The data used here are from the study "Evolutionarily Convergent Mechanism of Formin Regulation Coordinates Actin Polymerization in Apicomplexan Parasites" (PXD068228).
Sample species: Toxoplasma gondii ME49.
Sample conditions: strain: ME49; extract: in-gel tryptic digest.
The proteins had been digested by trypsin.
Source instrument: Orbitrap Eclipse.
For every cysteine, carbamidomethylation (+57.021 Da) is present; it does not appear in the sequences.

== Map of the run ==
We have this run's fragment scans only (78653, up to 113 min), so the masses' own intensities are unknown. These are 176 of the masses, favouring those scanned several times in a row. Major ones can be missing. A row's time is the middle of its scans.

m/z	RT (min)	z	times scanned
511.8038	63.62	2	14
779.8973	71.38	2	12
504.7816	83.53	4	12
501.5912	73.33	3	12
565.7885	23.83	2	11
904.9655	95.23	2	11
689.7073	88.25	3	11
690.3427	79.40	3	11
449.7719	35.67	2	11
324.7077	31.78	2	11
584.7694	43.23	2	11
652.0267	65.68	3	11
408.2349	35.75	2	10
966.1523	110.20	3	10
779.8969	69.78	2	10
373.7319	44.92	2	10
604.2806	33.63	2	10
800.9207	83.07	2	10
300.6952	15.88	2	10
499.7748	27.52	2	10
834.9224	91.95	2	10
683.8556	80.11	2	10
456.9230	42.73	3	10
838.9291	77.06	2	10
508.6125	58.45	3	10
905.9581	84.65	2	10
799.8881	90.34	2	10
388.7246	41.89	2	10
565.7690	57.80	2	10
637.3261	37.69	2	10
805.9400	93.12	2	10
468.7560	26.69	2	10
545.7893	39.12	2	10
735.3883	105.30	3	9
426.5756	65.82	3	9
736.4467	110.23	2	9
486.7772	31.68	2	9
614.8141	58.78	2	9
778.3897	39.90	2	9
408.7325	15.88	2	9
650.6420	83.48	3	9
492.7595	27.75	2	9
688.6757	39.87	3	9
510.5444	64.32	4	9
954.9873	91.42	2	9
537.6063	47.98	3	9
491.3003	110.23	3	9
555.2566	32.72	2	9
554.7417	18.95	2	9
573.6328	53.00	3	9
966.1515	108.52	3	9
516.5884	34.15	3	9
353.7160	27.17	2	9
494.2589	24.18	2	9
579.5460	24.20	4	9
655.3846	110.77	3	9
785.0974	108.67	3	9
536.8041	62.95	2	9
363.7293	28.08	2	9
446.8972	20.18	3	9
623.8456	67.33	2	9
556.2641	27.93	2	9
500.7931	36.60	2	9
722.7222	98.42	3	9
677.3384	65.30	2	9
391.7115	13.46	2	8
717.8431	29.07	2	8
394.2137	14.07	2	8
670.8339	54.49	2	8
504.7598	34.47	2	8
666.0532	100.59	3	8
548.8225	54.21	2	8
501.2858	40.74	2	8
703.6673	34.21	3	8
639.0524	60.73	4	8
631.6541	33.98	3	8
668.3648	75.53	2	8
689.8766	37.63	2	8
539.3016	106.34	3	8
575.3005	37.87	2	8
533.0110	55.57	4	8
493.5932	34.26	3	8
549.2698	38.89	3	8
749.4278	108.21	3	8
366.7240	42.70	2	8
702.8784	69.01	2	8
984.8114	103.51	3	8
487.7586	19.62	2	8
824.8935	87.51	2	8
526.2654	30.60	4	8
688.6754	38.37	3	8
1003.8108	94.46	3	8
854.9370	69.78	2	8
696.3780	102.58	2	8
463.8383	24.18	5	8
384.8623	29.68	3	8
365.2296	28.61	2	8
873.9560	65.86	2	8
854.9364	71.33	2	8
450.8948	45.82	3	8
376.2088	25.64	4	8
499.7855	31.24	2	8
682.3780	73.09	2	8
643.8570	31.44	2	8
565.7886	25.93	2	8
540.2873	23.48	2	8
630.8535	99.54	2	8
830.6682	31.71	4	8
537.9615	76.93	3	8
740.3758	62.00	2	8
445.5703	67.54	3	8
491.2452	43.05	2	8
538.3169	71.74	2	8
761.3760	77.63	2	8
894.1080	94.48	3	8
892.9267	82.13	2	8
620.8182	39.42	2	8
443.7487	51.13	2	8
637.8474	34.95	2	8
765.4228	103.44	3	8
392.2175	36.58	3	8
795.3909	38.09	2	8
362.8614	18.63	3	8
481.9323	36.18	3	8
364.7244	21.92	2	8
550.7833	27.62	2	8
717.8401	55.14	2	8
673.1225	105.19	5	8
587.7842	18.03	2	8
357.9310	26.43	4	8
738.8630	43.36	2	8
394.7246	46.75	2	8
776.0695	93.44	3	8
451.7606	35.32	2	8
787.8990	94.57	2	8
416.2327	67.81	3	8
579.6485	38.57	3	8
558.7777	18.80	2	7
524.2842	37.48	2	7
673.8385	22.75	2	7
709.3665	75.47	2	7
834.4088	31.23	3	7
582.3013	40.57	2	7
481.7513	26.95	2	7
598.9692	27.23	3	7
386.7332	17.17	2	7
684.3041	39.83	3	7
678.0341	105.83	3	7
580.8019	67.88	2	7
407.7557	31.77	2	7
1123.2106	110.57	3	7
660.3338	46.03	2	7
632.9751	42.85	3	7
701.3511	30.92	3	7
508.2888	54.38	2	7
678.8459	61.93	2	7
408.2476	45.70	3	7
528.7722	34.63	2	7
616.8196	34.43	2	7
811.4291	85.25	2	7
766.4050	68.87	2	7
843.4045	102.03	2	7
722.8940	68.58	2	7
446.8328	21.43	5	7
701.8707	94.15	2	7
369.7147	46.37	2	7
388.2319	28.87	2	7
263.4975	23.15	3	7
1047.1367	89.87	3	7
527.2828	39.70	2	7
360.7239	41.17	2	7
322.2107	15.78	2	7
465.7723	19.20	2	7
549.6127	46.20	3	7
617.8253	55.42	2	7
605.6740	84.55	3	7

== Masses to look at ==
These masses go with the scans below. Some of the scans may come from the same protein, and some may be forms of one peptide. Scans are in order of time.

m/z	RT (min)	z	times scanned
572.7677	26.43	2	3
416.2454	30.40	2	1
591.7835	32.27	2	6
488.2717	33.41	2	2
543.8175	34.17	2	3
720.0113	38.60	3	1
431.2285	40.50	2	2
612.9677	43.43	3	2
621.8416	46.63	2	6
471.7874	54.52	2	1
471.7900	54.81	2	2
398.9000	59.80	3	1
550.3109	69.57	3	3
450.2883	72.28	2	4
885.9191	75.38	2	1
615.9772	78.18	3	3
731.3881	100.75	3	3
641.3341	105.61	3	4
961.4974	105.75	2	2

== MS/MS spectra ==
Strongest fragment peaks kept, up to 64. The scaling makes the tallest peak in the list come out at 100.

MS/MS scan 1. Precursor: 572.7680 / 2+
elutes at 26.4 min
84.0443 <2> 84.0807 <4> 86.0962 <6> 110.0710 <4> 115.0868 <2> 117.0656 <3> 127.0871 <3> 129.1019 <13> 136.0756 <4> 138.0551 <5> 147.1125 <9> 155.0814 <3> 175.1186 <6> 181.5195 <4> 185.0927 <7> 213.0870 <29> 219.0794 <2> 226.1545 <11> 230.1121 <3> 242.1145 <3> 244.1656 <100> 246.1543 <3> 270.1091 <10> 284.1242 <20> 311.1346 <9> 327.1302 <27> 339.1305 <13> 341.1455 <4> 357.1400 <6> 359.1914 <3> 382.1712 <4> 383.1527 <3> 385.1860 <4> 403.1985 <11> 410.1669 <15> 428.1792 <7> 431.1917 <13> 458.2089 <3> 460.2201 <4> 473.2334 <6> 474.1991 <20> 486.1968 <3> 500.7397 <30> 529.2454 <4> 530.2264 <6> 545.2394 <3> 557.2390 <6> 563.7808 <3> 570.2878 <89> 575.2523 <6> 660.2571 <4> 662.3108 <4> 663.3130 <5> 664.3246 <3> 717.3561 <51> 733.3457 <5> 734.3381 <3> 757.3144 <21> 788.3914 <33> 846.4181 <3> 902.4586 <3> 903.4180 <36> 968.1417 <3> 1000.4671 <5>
Candidate peptides:
  SGPDAFPNDPK (0.99)
Protein: Myosin heavy chain, putative (TGME49_208370, S8FC47)
Annotated peaks:
imm K-NH3: 84.0807
a2+: 117.0656
int GP-CO: 127.0871
y1-H2O+: 129.1019
y1+: 147.1125
int GP: 155.0814
int PD-CO: 185.0927
int PD: 213.0870
y2-H2O+: 226.1545
b3+: 242.1145
y2+: 244.1656
int GPD: 270.1091
int PDA: 284.1242
int PND: 327.1302
b4-H2O+: 339.1305
int GPDA: 341.1455
b4+: 357.1400
y3+: 359.1914
b5-H2O+: 410.1669
b5+: 428.1792
int PDAF: 431.1917
y4+: 473.2334
int FPND: 474.1991
y9++: 500.7397
y10++: 529.2454
b6-H2O+: 557.2390
y5+: 570.2878
y6+: 717.3561
y7+: 788.3914
y8+: 903.4180
y9+: 1000.4671

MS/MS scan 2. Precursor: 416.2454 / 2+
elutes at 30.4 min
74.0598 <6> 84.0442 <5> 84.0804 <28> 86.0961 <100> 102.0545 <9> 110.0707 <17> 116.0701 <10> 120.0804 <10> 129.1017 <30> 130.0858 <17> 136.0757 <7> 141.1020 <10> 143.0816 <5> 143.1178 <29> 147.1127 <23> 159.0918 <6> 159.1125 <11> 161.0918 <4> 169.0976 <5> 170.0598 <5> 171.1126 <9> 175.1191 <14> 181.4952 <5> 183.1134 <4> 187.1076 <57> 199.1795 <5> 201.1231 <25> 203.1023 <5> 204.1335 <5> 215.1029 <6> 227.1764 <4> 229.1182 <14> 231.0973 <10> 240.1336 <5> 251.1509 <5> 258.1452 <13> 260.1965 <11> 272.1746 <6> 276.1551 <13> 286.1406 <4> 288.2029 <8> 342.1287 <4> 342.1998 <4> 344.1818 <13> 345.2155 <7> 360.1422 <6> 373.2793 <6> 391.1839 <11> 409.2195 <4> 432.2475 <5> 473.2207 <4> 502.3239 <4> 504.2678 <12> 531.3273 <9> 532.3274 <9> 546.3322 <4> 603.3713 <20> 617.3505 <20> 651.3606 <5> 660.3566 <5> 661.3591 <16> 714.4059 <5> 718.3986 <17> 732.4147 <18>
Candidate peptides:
  VETELLK (0.99)
Protein: Myosin heavy chain, putative (TGME49_208370, S8FC47)
Annotated peaks:
imm T: 74.0598
imm E-H2O: 84.0442
imm K-NH3: 84.0804
imm L/I: 86.0961
imm E: 102.0545
y1-H2O+: 129.1017
y1-NH3+: 130.0858
y1+: 147.1127
a2+: 201.1231
b2+: 229.1182
y2+: 260.1965
int ETE-H2O: 342.1287
int TEL: 344.1818
int ETE: 360.1422
y3+: 373.2793
int ETEL: 473.2207
y4+: 502.3239
y5+: 603.3713
y6-H2O+: 714.4059
y6+: 732.4147

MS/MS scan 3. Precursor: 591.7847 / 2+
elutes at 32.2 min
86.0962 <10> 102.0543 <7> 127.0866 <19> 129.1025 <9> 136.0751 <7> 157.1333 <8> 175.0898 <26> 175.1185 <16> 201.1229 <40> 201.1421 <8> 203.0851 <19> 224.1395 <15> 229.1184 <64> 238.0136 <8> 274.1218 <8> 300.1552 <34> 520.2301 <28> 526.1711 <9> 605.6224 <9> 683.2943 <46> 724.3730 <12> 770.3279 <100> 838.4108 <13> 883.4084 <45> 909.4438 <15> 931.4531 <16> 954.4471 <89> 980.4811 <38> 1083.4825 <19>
Candidate peptides:
  VEALSYACNR (0.99)
Protein: Myosin heavy chain, putative (TGME49_208370, S8FC47)
Annotated peaks:
imm L/I: 86.0962
imm E: 102.0543
imm Y: 136.0751
y1+: 175.1185
a2+: 201.1229
b2+: 229.1184
b3+: 300.1552
y4+: 520.2301
y5+: 683.2943
y6+: 770.3279
y7+: 883.4084
y8+: 954.4471
y9+: 1083.4825

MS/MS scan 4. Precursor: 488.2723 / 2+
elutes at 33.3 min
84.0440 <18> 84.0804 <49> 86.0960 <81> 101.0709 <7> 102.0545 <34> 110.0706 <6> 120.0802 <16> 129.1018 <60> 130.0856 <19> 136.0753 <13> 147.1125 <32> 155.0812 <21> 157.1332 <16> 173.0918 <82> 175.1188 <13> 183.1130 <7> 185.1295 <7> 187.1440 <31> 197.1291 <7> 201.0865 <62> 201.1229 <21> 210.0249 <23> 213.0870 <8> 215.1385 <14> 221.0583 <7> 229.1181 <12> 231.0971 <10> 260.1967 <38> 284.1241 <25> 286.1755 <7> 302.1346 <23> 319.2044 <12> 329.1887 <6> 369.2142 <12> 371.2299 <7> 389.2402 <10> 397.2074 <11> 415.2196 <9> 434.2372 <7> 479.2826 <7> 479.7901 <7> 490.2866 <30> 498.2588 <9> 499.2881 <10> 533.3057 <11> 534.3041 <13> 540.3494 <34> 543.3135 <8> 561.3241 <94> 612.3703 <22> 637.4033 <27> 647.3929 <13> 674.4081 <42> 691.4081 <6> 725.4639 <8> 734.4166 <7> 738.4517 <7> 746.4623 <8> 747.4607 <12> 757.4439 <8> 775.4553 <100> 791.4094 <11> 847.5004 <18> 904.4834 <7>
Candidate peptides:
  AETLATELK (0.99)
Protein: Myosin heavy chain, putative (TGME49_208370, S8FC47)
Annotated peaks:
imm E-H2O: 84.0440
imm K-NH3: 84.0804
imm L/I: 86.0960
imm E: 102.0545
y1-H2O+: 129.1018
y1-NH3+: 130.0856
y1+: 147.1125
int LA-CO: 157.1332
a2+: 173.0918
int LA: 185.1295
int TL-CO: 187.1440
int TL-H2O: 197.1291
b2+: 201.0865
int ET-H2O: 213.0870
int TL: 215.1385
int ET: 231.0971
y2+: 260.1967
b3-H2O+: 284.1241
int TLA: 286.1755
b3+: 302.1346
y3-H2O+: 371.2299
y3+: 389.2402
b4-H2O+: 397.2074
b4+: 415.2196
y4+: 490.2866
y5-H2O+: 543.3135
y5+: 561.3241
y6+: 674.4081
y7-H2O+: 757.4439
y7+: 775.4553

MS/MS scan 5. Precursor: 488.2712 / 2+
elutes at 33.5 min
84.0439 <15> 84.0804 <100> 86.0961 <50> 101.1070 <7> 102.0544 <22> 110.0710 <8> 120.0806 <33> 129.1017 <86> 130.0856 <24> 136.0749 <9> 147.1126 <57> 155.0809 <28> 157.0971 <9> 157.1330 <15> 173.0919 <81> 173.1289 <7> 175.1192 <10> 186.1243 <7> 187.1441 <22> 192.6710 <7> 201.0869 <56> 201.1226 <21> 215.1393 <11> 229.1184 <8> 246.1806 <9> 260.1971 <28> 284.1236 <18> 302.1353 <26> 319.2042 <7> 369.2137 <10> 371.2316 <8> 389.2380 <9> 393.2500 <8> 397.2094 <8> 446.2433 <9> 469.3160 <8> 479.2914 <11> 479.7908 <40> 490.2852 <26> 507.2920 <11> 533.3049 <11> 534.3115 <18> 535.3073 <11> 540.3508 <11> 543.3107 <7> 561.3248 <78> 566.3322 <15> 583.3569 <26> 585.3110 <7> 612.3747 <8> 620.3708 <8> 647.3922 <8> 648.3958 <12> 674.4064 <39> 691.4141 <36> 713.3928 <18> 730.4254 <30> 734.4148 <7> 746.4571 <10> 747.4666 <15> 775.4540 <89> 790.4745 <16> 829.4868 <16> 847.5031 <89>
Same precursor as scan 4 and at about the same time. The peaks in common include scan 4's b3+, y1+, y2+, y3+, y4+, y5+, y6+ and y7+.
Candidate peptides:
  AETLATELK (0.99)
Protein: Myosin heavy chain, putative (TGME49_208370, S8FC47)
Annotated peaks:
imm E-H2O: 84.0439
imm K-NH3: 84.0804
imm L/I: 86.0961
imm K: 101.1070
imm E: 102.0544
y1-H2O+: 129.1017
y1-NH3+: 130.0856
y1+: 147.1126
a2+: 173.0919
b2+: 201.0869
y2+: 260.1971
b3-H2O+: 284.1236
b3+: 302.1353
y3-H2O+: 371.2316
y3+: 389.2380
b4-H2O+: 397.2094
y4+: 490.2852
y5-H2O+: 543.3107
y5+: 561.3248
y6+: 674.4064
y7+: 775.4540
Further peaks fit a co-eluting peptide: KGVAINFVK/2 at m/z 488.30, with b2+ 186.1243, y2+ 246.1806, y3+ 393.2500, b5+ 469.3160, y4+ 507.2920, b6+ 583.3569, y6+ 691.4141, b7+ 730.4254, b8+ 829.4868, y8+ 847.5031

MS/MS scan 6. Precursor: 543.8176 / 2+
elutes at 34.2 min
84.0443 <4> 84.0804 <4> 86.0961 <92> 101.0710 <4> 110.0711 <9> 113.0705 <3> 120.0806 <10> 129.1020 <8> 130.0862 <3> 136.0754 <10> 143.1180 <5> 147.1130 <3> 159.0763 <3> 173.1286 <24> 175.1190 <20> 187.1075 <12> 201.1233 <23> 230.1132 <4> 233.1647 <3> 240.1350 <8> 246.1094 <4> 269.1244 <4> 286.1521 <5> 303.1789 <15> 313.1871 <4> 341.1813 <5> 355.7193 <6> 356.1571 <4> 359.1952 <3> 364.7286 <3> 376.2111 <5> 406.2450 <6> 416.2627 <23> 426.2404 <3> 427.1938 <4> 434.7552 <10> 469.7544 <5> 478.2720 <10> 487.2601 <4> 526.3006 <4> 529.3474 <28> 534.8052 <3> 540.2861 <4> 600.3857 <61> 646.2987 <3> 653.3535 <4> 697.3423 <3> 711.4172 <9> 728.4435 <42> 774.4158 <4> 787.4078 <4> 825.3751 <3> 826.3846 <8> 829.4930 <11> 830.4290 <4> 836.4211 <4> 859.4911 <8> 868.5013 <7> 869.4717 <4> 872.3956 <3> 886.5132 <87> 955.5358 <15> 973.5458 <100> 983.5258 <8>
Candidate peptides:
  ISGTQALIQR (0.99)
Protein: Myosin heavy chain, putative (TGME49_208370, S8FC47)
Annotated peaks:
imm Q-NH3: 84.0443
imm L/I: 86.0961
imm Q: 101.0710
int GT: 159.0763
a2+: 173.1286
y1+: 175.1190
b2+: 201.1233
int TQ: 230.1132
b3-H2O+: 240.1350
int SGT: 246.1094
y2-NH3+: 286.1521
y2+: 303.1789
int QAL: 313.1871
b4-H2O+: 341.1813
b4+: 359.1952
y6++: 364.7286
y7-H2O++: 406.2450
y3+: 416.2627
y8-H2O++: 434.7552
y9-H2O++: 478.2720
y4+: 529.3474
y5+: 600.3857
y6-NH3+: 711.4172
y6+: 728.4435
y7+: 829.4930
y8-H2O+: 868.5013
y8+: 886.5132
y9-H2O+: 955.5358
y9+: 973.5458

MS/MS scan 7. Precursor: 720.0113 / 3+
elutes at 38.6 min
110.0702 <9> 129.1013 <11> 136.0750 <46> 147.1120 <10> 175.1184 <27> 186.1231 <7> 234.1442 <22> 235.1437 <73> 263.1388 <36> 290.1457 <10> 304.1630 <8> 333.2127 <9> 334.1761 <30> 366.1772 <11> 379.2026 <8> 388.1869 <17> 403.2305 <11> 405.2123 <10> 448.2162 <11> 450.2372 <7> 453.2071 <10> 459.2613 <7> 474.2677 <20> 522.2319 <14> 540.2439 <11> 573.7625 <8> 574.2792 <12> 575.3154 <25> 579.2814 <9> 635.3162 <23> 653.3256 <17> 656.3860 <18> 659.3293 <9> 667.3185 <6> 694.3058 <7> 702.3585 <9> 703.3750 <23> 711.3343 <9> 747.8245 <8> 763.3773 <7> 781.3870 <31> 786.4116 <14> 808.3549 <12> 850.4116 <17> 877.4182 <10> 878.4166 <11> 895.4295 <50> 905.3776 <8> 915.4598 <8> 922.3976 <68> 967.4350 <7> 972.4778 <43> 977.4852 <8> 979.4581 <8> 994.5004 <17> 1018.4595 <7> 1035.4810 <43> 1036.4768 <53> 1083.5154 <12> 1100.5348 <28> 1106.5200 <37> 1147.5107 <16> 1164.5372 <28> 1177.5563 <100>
Candidate peptides:
  EVHSSIQNVQGEM[Oxidation]QTALDR (0.99)
Protein: Myosin heavy chain, putative (TGME49_208370, S8FC47)
Annotated peaks:
imm H: 110.0702
y1+: 175.1184
y2+: 290.1457
b3+: 366.1772
y3+: 403.2305
b8++: 448.2162
b4+: 453.2071
y4+: 474.2677
b5-H2O+: 522.2319
b5+: 540.2439
y10-H2O++: 573.7625
y5+: 575.3154
b6-H2O+: 635.3162
b6+: 653.3256
y6+: 703.3750
b7-H2O+: 763.3773
b7+: 781.3870
y7-CH4SO+: 786.4116
y7+: 850.4116
b8-H2O+: 877.4182
b16++: 878.4166
b8+: 895.4295
y8-CH4SO+: 915.4598
y9-CH4SO+: 972.4778
b9-NH3+: 977.4852
y8+: 979.4581
b9+: 994.5004
y9-H2O+: 1018.4595
y9+: 1036.4768
y10-CH4SO+: 1100.5348
y10-NH3+: 1147.5107
y10+: 1164.5372
Further peaks fit a co-eluting peptide: YVAAINNDEATMK/2 at m/z 720.35, with y1+ 147.1120, b2+ 263.1388, b3+ 334.1761, y3+ 379.2026, b4+ 405.2123, y4+ 450.2372, y5+ 579.2814, y6+ 694.3058, y7+ 808.3549, y8+ 922.3976, y9+ 1035.4810, y10+ 1106.5200, y11+ 1177.5563

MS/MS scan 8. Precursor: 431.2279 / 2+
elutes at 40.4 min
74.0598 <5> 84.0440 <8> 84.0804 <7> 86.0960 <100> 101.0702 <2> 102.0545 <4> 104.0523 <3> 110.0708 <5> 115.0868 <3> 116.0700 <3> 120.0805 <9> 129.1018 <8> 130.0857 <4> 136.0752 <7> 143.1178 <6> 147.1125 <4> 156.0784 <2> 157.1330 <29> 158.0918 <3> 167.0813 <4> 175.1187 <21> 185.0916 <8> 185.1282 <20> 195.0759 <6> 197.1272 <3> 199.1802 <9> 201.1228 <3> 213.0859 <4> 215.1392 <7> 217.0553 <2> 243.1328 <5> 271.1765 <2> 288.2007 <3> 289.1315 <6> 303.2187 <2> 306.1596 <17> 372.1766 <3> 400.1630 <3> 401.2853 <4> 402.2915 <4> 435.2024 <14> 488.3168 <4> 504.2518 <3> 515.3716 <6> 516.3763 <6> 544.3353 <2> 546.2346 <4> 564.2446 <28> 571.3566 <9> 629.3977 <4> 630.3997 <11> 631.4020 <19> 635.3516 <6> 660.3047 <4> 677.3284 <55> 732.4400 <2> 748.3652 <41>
Candidate peptides:
  LALEEMR (0.99)
Protein: Myosin heavy chain, putative (TGME49_208370, S8FC47)
Annotated peaks:
imm E-H2O: 84.0440
imm L/I: 86.0960
imm E: 102.0545
imm M: 104.0523
a2+: 157.1330
y1-NH3+: 158.0918
y1+: 175.1187
b2+: 185.1282
int LE-CO: 215.1392
int LE: 243.1328
y2-NH3+: 289.1315
y2+: 306.1596
int LEE: 372.1766
y3+: 435.2024
y4-H2O+: 546.2346
y4+: 564.2446
y5-NH3+: 660.3047
y5+: 677.3284
y6+: 748.3652

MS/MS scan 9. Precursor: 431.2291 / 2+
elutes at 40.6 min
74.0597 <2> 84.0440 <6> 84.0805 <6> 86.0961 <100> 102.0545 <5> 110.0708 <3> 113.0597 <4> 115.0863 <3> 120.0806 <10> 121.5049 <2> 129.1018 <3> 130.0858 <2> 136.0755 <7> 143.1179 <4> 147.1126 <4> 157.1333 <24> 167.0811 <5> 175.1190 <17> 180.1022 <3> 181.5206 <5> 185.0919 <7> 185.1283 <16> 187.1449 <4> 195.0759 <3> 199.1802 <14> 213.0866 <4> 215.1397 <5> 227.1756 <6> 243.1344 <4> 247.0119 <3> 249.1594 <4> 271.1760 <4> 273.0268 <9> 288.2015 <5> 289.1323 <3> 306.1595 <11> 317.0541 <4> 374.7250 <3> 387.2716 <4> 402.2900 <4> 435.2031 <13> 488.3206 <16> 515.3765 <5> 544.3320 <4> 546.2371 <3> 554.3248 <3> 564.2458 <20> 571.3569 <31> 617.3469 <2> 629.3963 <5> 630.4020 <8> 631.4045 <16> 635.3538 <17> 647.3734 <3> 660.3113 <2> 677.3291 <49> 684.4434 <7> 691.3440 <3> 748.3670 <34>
The same precursor as scan 8 and at about the same time. Shared peaks include scan 8's b2+, y1+, y2+, y3+, y4+, y5+ and y6+.
Candidate peptides:
  LALEEMR (0.99)
Protein: Myosin heavy chain, putative (TGME49_208370, S8FC47)
Annotated peaks:
imm E-H2O: 84.0440
imm L/I: 86.0961
imm E: 102.0545
a2+: 157.1333
y1+: 175.1190
b2+: 185.1283
int LE-CO: 215.1397
int LE: 243.1344
y2-NH3+: 289.1323
y2+: 306.1595
y3+: 435.2031
y4-H2O+: 546.2371
y4+: 564.2458
y5+: 677.3291
y6+: 748.3670

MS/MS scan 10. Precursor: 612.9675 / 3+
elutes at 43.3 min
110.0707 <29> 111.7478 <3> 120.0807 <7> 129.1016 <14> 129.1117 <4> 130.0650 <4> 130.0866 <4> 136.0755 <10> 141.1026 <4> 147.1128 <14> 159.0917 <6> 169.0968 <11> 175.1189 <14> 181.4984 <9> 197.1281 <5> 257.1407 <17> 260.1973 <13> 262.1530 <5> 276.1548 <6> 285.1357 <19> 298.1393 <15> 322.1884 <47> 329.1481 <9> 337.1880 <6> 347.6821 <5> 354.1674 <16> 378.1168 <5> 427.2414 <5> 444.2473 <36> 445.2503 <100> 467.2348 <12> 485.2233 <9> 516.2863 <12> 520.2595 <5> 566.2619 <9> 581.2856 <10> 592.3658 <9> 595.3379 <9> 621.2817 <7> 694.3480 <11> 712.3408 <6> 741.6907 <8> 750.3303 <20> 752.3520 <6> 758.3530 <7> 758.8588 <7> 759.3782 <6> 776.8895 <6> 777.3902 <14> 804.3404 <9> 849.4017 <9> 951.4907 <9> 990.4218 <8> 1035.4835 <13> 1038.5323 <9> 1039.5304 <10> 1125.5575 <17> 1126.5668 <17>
Candidate peptides:
  HFAEQVSSSGLKEDFR (0.99)
Protein: Myosin heavy chain, putative (TGME49_208370, S8FC47)
Annotated peaks:
imm H: 110.0707
imm F: 120.0807
y1+: 175.1189
a2+: 257.1407
b2+: 285.1357
b5-H2O++: 298.1393
y2+: 322.1884
int AEQ: 329.1481
y5++: 347.6821
y8-H2O++: 467.2348
b4+: 485.2233
y4+: 566.2619
y5+: 694.3480
b6+: 712.3408
b14++: 758.3530
b14++ M+1: 758.8588
y14++: 776.8895
y8+: 951.4907
y9+: 1038.5323
y9+ M+1: 1039.5304
y10+: 1125.5575
y10+ M+1: 1126.5668

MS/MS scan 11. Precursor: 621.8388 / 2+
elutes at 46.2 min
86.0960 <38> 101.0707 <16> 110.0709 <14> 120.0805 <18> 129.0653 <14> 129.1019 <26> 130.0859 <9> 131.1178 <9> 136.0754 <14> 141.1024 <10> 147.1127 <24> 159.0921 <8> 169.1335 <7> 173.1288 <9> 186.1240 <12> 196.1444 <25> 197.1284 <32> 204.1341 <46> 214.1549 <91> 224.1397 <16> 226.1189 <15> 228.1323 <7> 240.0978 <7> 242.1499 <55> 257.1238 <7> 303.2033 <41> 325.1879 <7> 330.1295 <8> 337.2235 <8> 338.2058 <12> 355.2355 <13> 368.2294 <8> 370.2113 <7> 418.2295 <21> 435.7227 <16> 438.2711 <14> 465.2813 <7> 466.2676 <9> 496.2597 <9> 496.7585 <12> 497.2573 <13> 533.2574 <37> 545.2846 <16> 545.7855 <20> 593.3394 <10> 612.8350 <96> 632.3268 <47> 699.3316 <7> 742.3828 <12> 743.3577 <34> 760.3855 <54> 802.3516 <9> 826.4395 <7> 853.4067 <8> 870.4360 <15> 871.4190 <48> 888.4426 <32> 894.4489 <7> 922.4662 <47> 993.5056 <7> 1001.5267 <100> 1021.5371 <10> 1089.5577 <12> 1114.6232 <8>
Candidate peptides:
  QILQQVDDVGK (0.99)
Protein: Myosin heavy chain, putative (TGME49_208370, S8FC47)
Annotated peaks:
imm L/I: 86.0960
a1+: 101.0707
y1-H2O+: 129.1019
y1-NH3+: 130.0859
y1+: 147.1127
y2-H2O+: 186.1240
y2+: 204.1341
a2+: 214.1549
b2-H2O+: 224.1397
int QV: 228.1323
b2+: 242.1499
int QQ: 257.1238
y3+: 303.2033
int VDD: 330.1295
b3-H2O+: 337.2235
b3-NH3+: 338.2058
b3+: 355.2355
int LQQ: 370.2113
y4+: 418.2295
y8-H2O++: 435.7227
b4-H2O+: 465.2813
b4-NH3+: 466.2676
y5+: 533.2574
b5-H2O+: 593.3394
precursor-H2O++: 612.8350
y6+: 632.3268
y7-NH3+: 743.3577
y7+: 760.3855
y8-H2O+: 870.4360
y8-NH3+: 871.4190
y8+: 888.4426
b8-H2O+: 922.4662
y9+: 1001.5267
b9-H2O+: 1021.5371

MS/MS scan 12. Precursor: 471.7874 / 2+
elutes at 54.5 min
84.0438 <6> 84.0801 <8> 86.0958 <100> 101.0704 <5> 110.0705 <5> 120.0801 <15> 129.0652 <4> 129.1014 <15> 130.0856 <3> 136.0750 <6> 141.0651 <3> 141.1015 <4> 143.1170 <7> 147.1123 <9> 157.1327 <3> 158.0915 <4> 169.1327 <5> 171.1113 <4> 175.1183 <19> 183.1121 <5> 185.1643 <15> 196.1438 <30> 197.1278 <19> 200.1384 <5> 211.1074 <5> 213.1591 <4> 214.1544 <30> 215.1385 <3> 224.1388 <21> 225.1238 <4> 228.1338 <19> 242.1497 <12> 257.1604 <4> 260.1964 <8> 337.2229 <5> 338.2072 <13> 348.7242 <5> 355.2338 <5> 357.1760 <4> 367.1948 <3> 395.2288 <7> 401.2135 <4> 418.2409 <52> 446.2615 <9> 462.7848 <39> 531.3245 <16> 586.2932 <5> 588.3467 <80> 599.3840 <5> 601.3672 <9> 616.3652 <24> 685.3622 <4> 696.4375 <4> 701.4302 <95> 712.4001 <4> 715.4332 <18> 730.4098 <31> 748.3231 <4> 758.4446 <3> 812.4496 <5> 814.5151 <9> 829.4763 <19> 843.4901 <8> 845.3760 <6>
Candidate peptides:
  QLLGIGSVR (0.90)
Protein: Myosin heavy chain, putative (TGME49_208370, S8FC47)
Annotated peaks:
imm Q-NH3: 84.0438
imm L/I: 86.0958
a1+: 101.0704
int LG-CO: 143.1170
y1-NH3+: 158.0915
int LG: 171.1113
y1+: 175.1183
a2+: 214.1544
b2-H2O+: 224.1388
b2-NH3+: 225.1238
int GIG: 228.1338
b2+: 242.1497
y2-NH3+: 257.1604
b3-H2O+: 337.2229
b3-NH3+: 338.2072
b3+: 355.2338
b4-NH3+: 395.2288
y4-NH3+: 401.2135
y4+: 418.2409
precursor-H2O++: 462.7848
y5+: 531.3245
y6+: 588.3467
y7+: 701.4302
y8+: 814.5151

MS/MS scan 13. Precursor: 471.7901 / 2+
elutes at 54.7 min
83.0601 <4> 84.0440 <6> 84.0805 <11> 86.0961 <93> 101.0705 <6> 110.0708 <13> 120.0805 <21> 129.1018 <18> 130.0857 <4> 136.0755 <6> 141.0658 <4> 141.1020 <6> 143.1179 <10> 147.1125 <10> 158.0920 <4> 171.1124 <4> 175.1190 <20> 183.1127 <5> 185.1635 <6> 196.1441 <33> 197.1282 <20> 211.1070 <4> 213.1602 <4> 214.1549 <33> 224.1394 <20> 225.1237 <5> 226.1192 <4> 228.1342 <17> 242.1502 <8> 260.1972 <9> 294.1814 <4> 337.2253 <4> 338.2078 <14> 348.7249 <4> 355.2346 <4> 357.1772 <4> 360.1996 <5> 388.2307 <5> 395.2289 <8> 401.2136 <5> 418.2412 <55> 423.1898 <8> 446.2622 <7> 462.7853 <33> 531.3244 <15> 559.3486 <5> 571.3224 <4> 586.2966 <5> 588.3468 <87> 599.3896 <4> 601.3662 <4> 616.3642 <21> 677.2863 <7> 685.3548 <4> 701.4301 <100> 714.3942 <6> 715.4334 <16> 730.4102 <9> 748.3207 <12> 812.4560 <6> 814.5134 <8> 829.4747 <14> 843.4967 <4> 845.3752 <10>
Same precursor as scan 12 and at about the same time. The peaks in common include that scan's b2+, b3+, y1+, y4+, y5+, y6+, y7+ and y8+.
Candidate peptides:
  QLLGIGSVR (0.99)
Protein: Myosin heavy chain, putative (TGME49_208370, S8FC47)
Annotated peaks:
imm Q-NH3: 84.0440
imm L/I: 86.0961
a1+: 101.0705
int LG-CO: 143.1179
y1-NH3+: 158.0920
int LG: 171.1124
y1+: 175.1190
a2+: 214.1549
b2-H2O+: 224.1394
b2-NH3+: 225.1237
int GIG: 228.1342
b2+: 242.1502
b3-H2O+: 337.2253
b3-NH3+: 338.2078
b3+: 355.2346
b4-NH3+: 395.2289
y4-NH3+: 401.2136
y4+: 418.2412
precursor-H2O++: 462.7853
y5+: 531.3244
y6-NH3+: 571.3224
y6+: 588.3468
y7+: 701.4301
y8+: 814.5134

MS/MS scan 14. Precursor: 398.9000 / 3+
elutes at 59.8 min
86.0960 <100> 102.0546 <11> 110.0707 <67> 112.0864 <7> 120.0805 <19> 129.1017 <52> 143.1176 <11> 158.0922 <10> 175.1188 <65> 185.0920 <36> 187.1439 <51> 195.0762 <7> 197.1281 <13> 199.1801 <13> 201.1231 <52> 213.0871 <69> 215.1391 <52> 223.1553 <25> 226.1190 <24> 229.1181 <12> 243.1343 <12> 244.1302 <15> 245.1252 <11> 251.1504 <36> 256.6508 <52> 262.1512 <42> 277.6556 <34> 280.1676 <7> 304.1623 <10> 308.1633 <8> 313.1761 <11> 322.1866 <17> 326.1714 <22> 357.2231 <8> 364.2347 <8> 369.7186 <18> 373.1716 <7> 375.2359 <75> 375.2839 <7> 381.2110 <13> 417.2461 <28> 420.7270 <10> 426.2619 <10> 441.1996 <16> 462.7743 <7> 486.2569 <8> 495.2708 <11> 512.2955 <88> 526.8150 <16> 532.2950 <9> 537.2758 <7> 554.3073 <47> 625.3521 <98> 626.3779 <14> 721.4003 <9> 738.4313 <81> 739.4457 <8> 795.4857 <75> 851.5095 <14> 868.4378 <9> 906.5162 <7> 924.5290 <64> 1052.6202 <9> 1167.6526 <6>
Candidate peptides:
  LETLLAHLER (0.99)
Protein: Myosin heavy chain, putative (TGME49_208370, S8FC47)
Annotated peaks:
imm L/I: 86.0960
imm E: 102.0546
imm H: 110.0707
imm R-NH3: 112.0864
y1-NH3+: 158.0922
y1+: 175.1188
a2+: 215.1391
int HL-CO: 223.1553
b2+: 243.1343
int HL: 251.1504
y4++: 277.6556
y2+: 304.1623
y5++: 313.1761
int LAH: 322.1866
b3-H2O+: 326.1714
y6++: 369.7186
y3+: 417.2461
y7++: 426.2619
y9-H2O++: 532.2950
y4-NH3+: 537.2758
y4+: 554.3073
y5+: 625.3521
y6-NH3+: 721.4003
y6+: 738.4313
y7+: 851.5095
Further peaks fit a co-eluting peptide: VPDLDKEGLLHISR/4 at m/z 398.73, with b2+ 197.1281, y2+ 262.1512, y3+ 375.2359, y4+ 512.2955, y7+ 795.4857, y8+ 924.5290, y9+ 1052.6202, y10+ 1167.6526

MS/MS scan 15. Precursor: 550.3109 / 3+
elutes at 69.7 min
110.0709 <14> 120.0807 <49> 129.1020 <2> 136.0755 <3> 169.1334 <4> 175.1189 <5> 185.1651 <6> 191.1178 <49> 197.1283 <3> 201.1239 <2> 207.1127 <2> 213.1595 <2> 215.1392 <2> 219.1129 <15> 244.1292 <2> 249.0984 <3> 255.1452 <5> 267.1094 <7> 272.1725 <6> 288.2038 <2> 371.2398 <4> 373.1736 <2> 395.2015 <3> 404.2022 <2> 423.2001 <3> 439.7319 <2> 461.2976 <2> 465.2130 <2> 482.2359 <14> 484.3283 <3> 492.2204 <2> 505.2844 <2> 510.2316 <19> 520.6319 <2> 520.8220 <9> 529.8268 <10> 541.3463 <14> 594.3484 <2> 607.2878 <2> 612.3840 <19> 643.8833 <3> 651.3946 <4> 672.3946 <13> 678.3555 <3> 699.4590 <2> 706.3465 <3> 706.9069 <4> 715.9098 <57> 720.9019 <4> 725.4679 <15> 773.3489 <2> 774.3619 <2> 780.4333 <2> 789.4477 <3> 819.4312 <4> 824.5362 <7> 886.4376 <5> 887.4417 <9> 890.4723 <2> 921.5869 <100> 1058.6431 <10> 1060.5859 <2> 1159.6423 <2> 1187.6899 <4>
Candidate peptides:
  AFSGVEHPVIAGIVPR (0.99)
Protein: Myosin heavy chain, putative (TGME49_208370, S8FC47)
Annotated peaks:
imm H: 110.0709
imm F: 120.0807
int PV-CO: 169.1334
y1+: 175.1189
int VI-CO: 185.1651
a2+: 191.1178
int PV: 197.1283
int VI: 213.1595
b2+: 219.1129
int SGV: 244.1292
int EH-H2O: 249.0984
y2-NH3+: 255.1452
int EH: 267.1094
y2+: 272.1725
y3+: 371.2398
int SGVE: 373.1736
int GVEH: 423.2001
y9++: 461.2976
y4+: 484.3283
y10++: 529.8268
y5+: 541.3463
y11++: 594.3484
y6+: 612.3840
y12++: 643.8833
y13++: 672.3946
y14-H2O++: 706.9069
y14++: 715.9098
y7+: 725.4679
y15-H2O++: 780.4333
y15++: 789.4477
y8+: 824.5362
y9+: 921.5869
y10+: 1058.6431
y11+: 1187.6899

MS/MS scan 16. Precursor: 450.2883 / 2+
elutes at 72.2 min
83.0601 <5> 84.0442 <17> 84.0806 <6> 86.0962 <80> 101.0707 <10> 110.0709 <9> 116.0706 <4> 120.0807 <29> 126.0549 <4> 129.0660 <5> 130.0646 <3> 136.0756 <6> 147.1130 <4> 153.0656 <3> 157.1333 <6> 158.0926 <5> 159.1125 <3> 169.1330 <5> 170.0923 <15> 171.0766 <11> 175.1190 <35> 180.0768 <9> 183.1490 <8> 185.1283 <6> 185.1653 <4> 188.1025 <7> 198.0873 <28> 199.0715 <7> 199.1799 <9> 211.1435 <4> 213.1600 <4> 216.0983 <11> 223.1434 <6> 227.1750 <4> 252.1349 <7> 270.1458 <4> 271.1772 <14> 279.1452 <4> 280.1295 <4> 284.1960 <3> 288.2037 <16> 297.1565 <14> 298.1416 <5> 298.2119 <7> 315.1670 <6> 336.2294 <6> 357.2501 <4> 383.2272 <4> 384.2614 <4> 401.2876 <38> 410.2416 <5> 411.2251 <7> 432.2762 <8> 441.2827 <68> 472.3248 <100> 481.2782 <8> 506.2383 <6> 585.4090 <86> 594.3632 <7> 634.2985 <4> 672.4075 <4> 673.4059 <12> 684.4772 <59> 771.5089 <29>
Candidate peptides:
  QSVLALLR (0.99)
Protein: Myosin heavy chain, putative (TGME49_208370, S8FC47)
Annotated peaks:
imm Q-NH3: 84.0442
imm L/I: 86.0962
a1+: 101.0707
int LA-CO: 157.1333
y1-NH3+: 158.0926
y1+: 175.1190
int LA: 185.1283
int VL-CO: 185.1653
a2+: 188.1025
b2-H2O+: 198.0873
b2-NH3+: 199.0715
int LL-CO: 199.1799
int VL: 213.1600
b2+: 216.0983
int LL: 227.1750
y2-NH3+: 271.1772
int VLA: 284.1960
y2+: 288.2037
b3-H2O+: 297.1565
b3-NH3+: 298.1416
int LAL: 298.2119
b3+: 315.1670
y3-NH3+: 384.2614
y3+: 401.2876
b4-H2O+: 410.2416
b4-NH3+: 411.2251
precursor-H2O++: 441.2827
y4+: 472.3248
b5-H2O+: 481.2782
y5+: 585.4090
b6-H2O+: 594.3632
y6+: 684.4772
y7+: 771.5089

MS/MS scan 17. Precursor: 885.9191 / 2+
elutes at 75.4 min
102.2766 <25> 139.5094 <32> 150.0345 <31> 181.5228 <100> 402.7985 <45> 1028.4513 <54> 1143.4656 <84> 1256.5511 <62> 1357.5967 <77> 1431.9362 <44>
Candidate peptides:
  ALTQTIDNNFEDFSR (0.90)
Protein: Myosin heavy chain, putative (TGME49_208370, S8FC47)
Annotated peaks:
y8+: 1028.4513
y9+: 1143.4656
y10+: 1256.5511
y11+: 1357.5967

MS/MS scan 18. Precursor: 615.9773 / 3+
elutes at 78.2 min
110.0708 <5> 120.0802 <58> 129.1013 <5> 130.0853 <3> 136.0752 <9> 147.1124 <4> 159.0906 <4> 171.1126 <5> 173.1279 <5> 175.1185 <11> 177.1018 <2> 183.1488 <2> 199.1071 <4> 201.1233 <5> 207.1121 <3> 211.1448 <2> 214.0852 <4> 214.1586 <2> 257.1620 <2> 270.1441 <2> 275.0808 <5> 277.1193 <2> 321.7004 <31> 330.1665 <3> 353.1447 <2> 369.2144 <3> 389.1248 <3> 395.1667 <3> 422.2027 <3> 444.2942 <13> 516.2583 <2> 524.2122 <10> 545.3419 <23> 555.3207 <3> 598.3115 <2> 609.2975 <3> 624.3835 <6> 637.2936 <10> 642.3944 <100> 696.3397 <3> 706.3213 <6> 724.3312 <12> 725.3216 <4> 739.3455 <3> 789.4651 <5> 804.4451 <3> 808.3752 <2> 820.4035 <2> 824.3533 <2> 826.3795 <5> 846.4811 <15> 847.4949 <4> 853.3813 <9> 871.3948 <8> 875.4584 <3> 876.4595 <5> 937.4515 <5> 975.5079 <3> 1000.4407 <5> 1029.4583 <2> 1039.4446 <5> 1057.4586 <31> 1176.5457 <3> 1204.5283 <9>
Candidate peptides:
  GAEHELSFEGFPTAVVR (0.99)
Protein: Myosin heavy chain, putative (TGME49_208370, S8FC47)
Annotated peaks:
imm H: 110.0708
imm F: 120.0802
int AV: 171.1126
int LS-CO: 173.1279
y1+: 175.1185
int PT: 199.1071
int LS: 201.1233
y2-NH3+: 257.1620
int PTA: 270.1441
int FE: 277.1193
y6++: 321.7004
int ELS: 330.1665
int PTAV: 369.2144
b4+: 395.1667
y4+: 444.2942
b5+: 524.2122
y5+: 545.3419
a6+: 609.2975
y6-H2O+: 624.3835
b6+: 637.2936
y6+: 642.3944
b7-H2O+: 706.3213
b7+: 724.3312
y7+: 789.4651
y8+: 846.4811
b8-H2O+: 853.3813
b8+: 871.3948
b9+: 1000.4407
a10+: 1029.4583
b10-H2O+: 1039.4446
b10+: 1057.4586
b11+: 1204.5283

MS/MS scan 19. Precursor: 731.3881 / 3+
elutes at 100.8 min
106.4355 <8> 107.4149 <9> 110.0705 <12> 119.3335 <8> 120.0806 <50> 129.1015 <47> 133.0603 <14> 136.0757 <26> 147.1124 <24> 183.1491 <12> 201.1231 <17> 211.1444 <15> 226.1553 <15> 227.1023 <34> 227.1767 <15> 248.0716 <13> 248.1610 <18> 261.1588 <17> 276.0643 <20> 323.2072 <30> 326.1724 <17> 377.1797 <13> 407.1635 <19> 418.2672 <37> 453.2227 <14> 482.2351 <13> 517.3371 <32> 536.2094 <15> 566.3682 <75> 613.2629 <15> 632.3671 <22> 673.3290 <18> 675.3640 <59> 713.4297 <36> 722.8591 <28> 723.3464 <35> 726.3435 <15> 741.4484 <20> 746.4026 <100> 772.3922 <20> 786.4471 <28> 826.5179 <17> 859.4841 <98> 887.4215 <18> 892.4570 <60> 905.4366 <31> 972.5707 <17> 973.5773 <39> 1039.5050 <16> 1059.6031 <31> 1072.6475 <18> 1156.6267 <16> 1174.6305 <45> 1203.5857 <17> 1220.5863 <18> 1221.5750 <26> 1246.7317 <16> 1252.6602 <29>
Candidate peptides:
  LKDYQEQIDSLLNDVGLTK (0.99)
Protein: Myosin heavy chain, putative (TGME49_208370, S8FC47)
Annotated peaks:
y1-H2O+: 129.1015
imm Y: 136.0757
y1+: 147.1124
y4-NH3++: 201.1231
y2+: 248.1610
y4+: 418.2672
b7++: 453.2227
y5+: 517.3371
y6+: 632.3671
y7+: 746.4026
b13-NH3++: 772.3922
y8+: 859.4841
b7-H2O+: 887.4215
b7+: 905.4366
y9+: 972.5707
y10+: 1059.6031
y11-H2O+: 1156.6267
y11+: 1174.6305
b10+: 1220.5863

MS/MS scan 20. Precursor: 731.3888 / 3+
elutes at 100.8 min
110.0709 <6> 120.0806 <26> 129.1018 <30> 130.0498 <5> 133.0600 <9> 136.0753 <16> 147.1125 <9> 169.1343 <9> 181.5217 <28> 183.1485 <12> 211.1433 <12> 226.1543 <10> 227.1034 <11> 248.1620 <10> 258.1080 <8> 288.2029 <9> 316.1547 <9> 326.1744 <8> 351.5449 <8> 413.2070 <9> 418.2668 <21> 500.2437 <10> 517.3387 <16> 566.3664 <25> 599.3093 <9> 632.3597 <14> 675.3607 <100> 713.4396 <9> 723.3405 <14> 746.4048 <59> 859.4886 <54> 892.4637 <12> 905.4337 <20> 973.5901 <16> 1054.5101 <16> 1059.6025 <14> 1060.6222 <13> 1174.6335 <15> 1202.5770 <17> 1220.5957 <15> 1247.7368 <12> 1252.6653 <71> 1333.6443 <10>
Same precursor as scan 19 and at about the same time. Shared peaks include that scan's y2+, y4+, y5+, y6+, y7+, y8+, y10+ and y11+.
Candidate peptides:
  LKDYQEQIDSLLNDVGLTK (0.99)
Protein: Myosin heavy chain, putative (TGME49_208370, S8FC47)
Annotated peaks:
y1-H2O+: 129.1018
imm Y: 136.0753
y1+: 147.1125
y2+: 248.1620
b5-NH3++: 316.1547
y4+: 418.2668
y5+: 517.3387
y6+: 632.3597
y7+: 746.4048
y8+: 859.4886
b7+: 905.4337
y10+: 1059.6025
y11+: 1174.6335
b10-H2O+: 1202.5770
b10+: 1220.5957
b11+: 1333.6443

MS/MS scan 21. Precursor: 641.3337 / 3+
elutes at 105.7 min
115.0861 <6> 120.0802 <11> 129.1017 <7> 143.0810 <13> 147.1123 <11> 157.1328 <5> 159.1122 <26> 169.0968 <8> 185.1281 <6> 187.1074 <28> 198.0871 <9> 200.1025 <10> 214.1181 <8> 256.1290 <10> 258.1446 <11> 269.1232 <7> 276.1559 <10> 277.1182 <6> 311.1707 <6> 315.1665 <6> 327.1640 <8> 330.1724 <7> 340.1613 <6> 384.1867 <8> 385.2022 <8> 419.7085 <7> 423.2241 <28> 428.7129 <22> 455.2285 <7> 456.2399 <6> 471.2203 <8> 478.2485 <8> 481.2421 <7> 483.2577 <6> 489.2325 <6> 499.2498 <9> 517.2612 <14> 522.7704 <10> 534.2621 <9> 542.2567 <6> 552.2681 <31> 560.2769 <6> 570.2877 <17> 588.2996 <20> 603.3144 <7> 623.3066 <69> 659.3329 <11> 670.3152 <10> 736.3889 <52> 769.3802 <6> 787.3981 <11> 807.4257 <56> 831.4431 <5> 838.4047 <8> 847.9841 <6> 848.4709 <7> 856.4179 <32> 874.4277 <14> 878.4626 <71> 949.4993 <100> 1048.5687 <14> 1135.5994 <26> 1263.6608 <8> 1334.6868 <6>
Candidate peptides:
  VSSATAAAQSVAAALAEFEK (0.99)
Protein: Myosin heavy chain, putative (TGME49_208370, S8FC47)
Annotated peaks:
int AA-CO: 115.0861
imm F: 120.0802
y1-H2O+: 129.1017
int AA: 143.0810
y1+: 147.1123
int AL-CO: 157.1328
a2+: 159.1122
b2-H2O+: 169.0968
int AL: 185.1281
b2+: 187.1074
int AQ: 200.1025
int AAA: 214.1181
b3-H2O+: 256.1290
y2-H2O+: 258.1446
y2+: 276.1559
int EF: 277.1182
int QSV: 315.1665
b4-H2O+: 327.1640
y3+: 423.2241
b6-H2O+: 499.2498
b6+: 517.2612
y4-H2O+: 534.2621
y4+: 552.2681
b7-H2O+: 570.2877
b7+: 588.2996
y5+: 623.3066
b8+: 659.3329
y6+: 736.3889
b9-H2O+: 769.3802
b9+: 787.3981
y7+: 807.4257
b10-H2O+: 856.4179
b10+: 874.4277
y8+: 878.4626
y9+: 949.4993
y10+: 1048.5687
y11+: 1135.5994
y12+: 1263.6608
y13+: 1334.6868

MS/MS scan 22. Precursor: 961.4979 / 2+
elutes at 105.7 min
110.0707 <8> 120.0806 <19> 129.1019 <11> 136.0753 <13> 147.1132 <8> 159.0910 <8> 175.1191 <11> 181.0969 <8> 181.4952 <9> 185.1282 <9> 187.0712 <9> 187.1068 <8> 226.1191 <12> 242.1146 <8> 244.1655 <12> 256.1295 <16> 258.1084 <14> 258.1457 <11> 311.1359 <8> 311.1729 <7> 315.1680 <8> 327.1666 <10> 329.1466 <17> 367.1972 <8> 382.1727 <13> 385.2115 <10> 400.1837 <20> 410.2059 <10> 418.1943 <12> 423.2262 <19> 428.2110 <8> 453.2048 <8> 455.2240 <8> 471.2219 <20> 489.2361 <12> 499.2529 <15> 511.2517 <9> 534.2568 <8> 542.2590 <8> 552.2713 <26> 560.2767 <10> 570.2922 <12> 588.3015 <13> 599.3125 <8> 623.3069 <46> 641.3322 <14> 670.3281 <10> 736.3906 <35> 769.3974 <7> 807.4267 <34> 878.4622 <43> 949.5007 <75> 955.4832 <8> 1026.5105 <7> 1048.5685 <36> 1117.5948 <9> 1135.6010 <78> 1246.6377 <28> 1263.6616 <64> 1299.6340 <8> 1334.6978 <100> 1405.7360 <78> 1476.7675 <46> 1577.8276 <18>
The same neutral mass as scan 21, in a different charge state and at about the same time. Shared peaks include that scan's y6+, y7+, y8+, y9+, y10+, y11+, y12+ and y13+.
Candidate peptides:
  VSSATAAAQSVAAALAEFEK (0.99)
Protein: Myosin heavy chain, putative (TGME49_208370, S8FC47)
Annotated peaks:
imm F: 120.0806
y1-H2O+: 129.1019
y1+: 147.1132
int AL: 185.1282
b2+: 187.1068
b3-H2O+: 256.1295
y2-H2O+: 258.1457
int QSV: 315.1680
b4-H2O+: 327.1666
int ALAE: 385.2115
y3+: 423.2262
b5-H2O+: 428.2110
b6-H2O+: 499.2529
y4-H2O+: 534.2568
y4+: 552.2713
b7-H2O+: 570.2922
b7+: 588.3015
y5+: 623.3069
b8-H2O+: 641.3322
y6+: 736.3906
y7+: 807.4267
y8+: 878.4622
y9+: 949.5007
b11-H2O+: 955.4832
y10+: 1048.5685
y11-H2O+: 1117.5948
y11+: 1135.6010
y12-NH3+: 1246.6377
y12+: 1263.6616
y13+: 1334.6978
y14+: 1405.7360
y15+: 1476.7675
y16+: 1577.8276

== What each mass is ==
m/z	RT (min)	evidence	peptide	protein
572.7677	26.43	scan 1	SGPDAFPNDPK	Myosin heavy chain, putative (S8FC47)
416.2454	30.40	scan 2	VETELLK	Myosin heavy chain, putative (S8FC47)
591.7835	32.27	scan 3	VEALSYACNR	Myosin heavy chain, putative (S8FC47)
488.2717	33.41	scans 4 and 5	AETLATELK	Myosin heavy chain, putative (S8FC47)
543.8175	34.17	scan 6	ISGTQALIQR	Myosin heavy chain, putative (S8FC47)
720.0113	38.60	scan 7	EVHSSIQNVQGEM[Oxidation]QTALDR	Myosin heavy chain, putative (S8FC47)
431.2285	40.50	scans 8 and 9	LALEEMR	Myosin heavy chain, putative (S8FC47)
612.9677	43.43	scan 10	HFAEQVSSSGLKEDFR	Myosin heavy chain, putative (S8FC47)
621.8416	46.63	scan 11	QILQQVDDVGK	Myosin heavy chain, putative (S8FC47)
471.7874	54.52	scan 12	QLLGIGSVR	Myosin heavy chain, putative (S8FC47)
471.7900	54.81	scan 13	QLLGIGSVR	Myosin heavy chain, putative (S8FC47)
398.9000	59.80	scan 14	LETLLAHLER	Myosin heavy chain, putative (S8FC47)
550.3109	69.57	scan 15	AFSGVEHPVIAGIVPR	Myosin heavy chain, putative (S8FC47)
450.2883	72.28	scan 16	QSVLALLR	Myosin heavy chain, putative (S8FC47)
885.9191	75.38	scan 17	ALTQTIDNNFEDFSR	Myosin heavy chain, putative (S8FC47)
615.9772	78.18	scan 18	GAEHELSFEGFPTAVVR	Myosin heavy chain, putative (S8FC47)
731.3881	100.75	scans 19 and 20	LKDYQEQIDSLLNDVGLTK	Myosin heavy chain, putative (S8FC47)
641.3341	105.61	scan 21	VSSATAAAQSVAAALAEFEK	Myosin heavy chain, putative (S8FC47)
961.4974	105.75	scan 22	VSSATAAAQSVAAALAEFEK	Myosin heavy chain, putative (S8FC47)

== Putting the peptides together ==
- Scans 1, 2, 3, 4, 5, 6, 7, 8, 9, 10, 11, 12, 13, 14, 15, 16, 17, 18, 19, 20, 21 and 22: 17 peptides of Myosin heavy chain, putative (TGME49_208370, S8FC47). These scans cover residues 147-155, 182-200, 276-295, 326-335, 350-356, 379-385, 428-437, 466-500, 552-575, 634-644, 792-801, 855-873, 1052-1067 and 1100-1116 of its 1124 residues.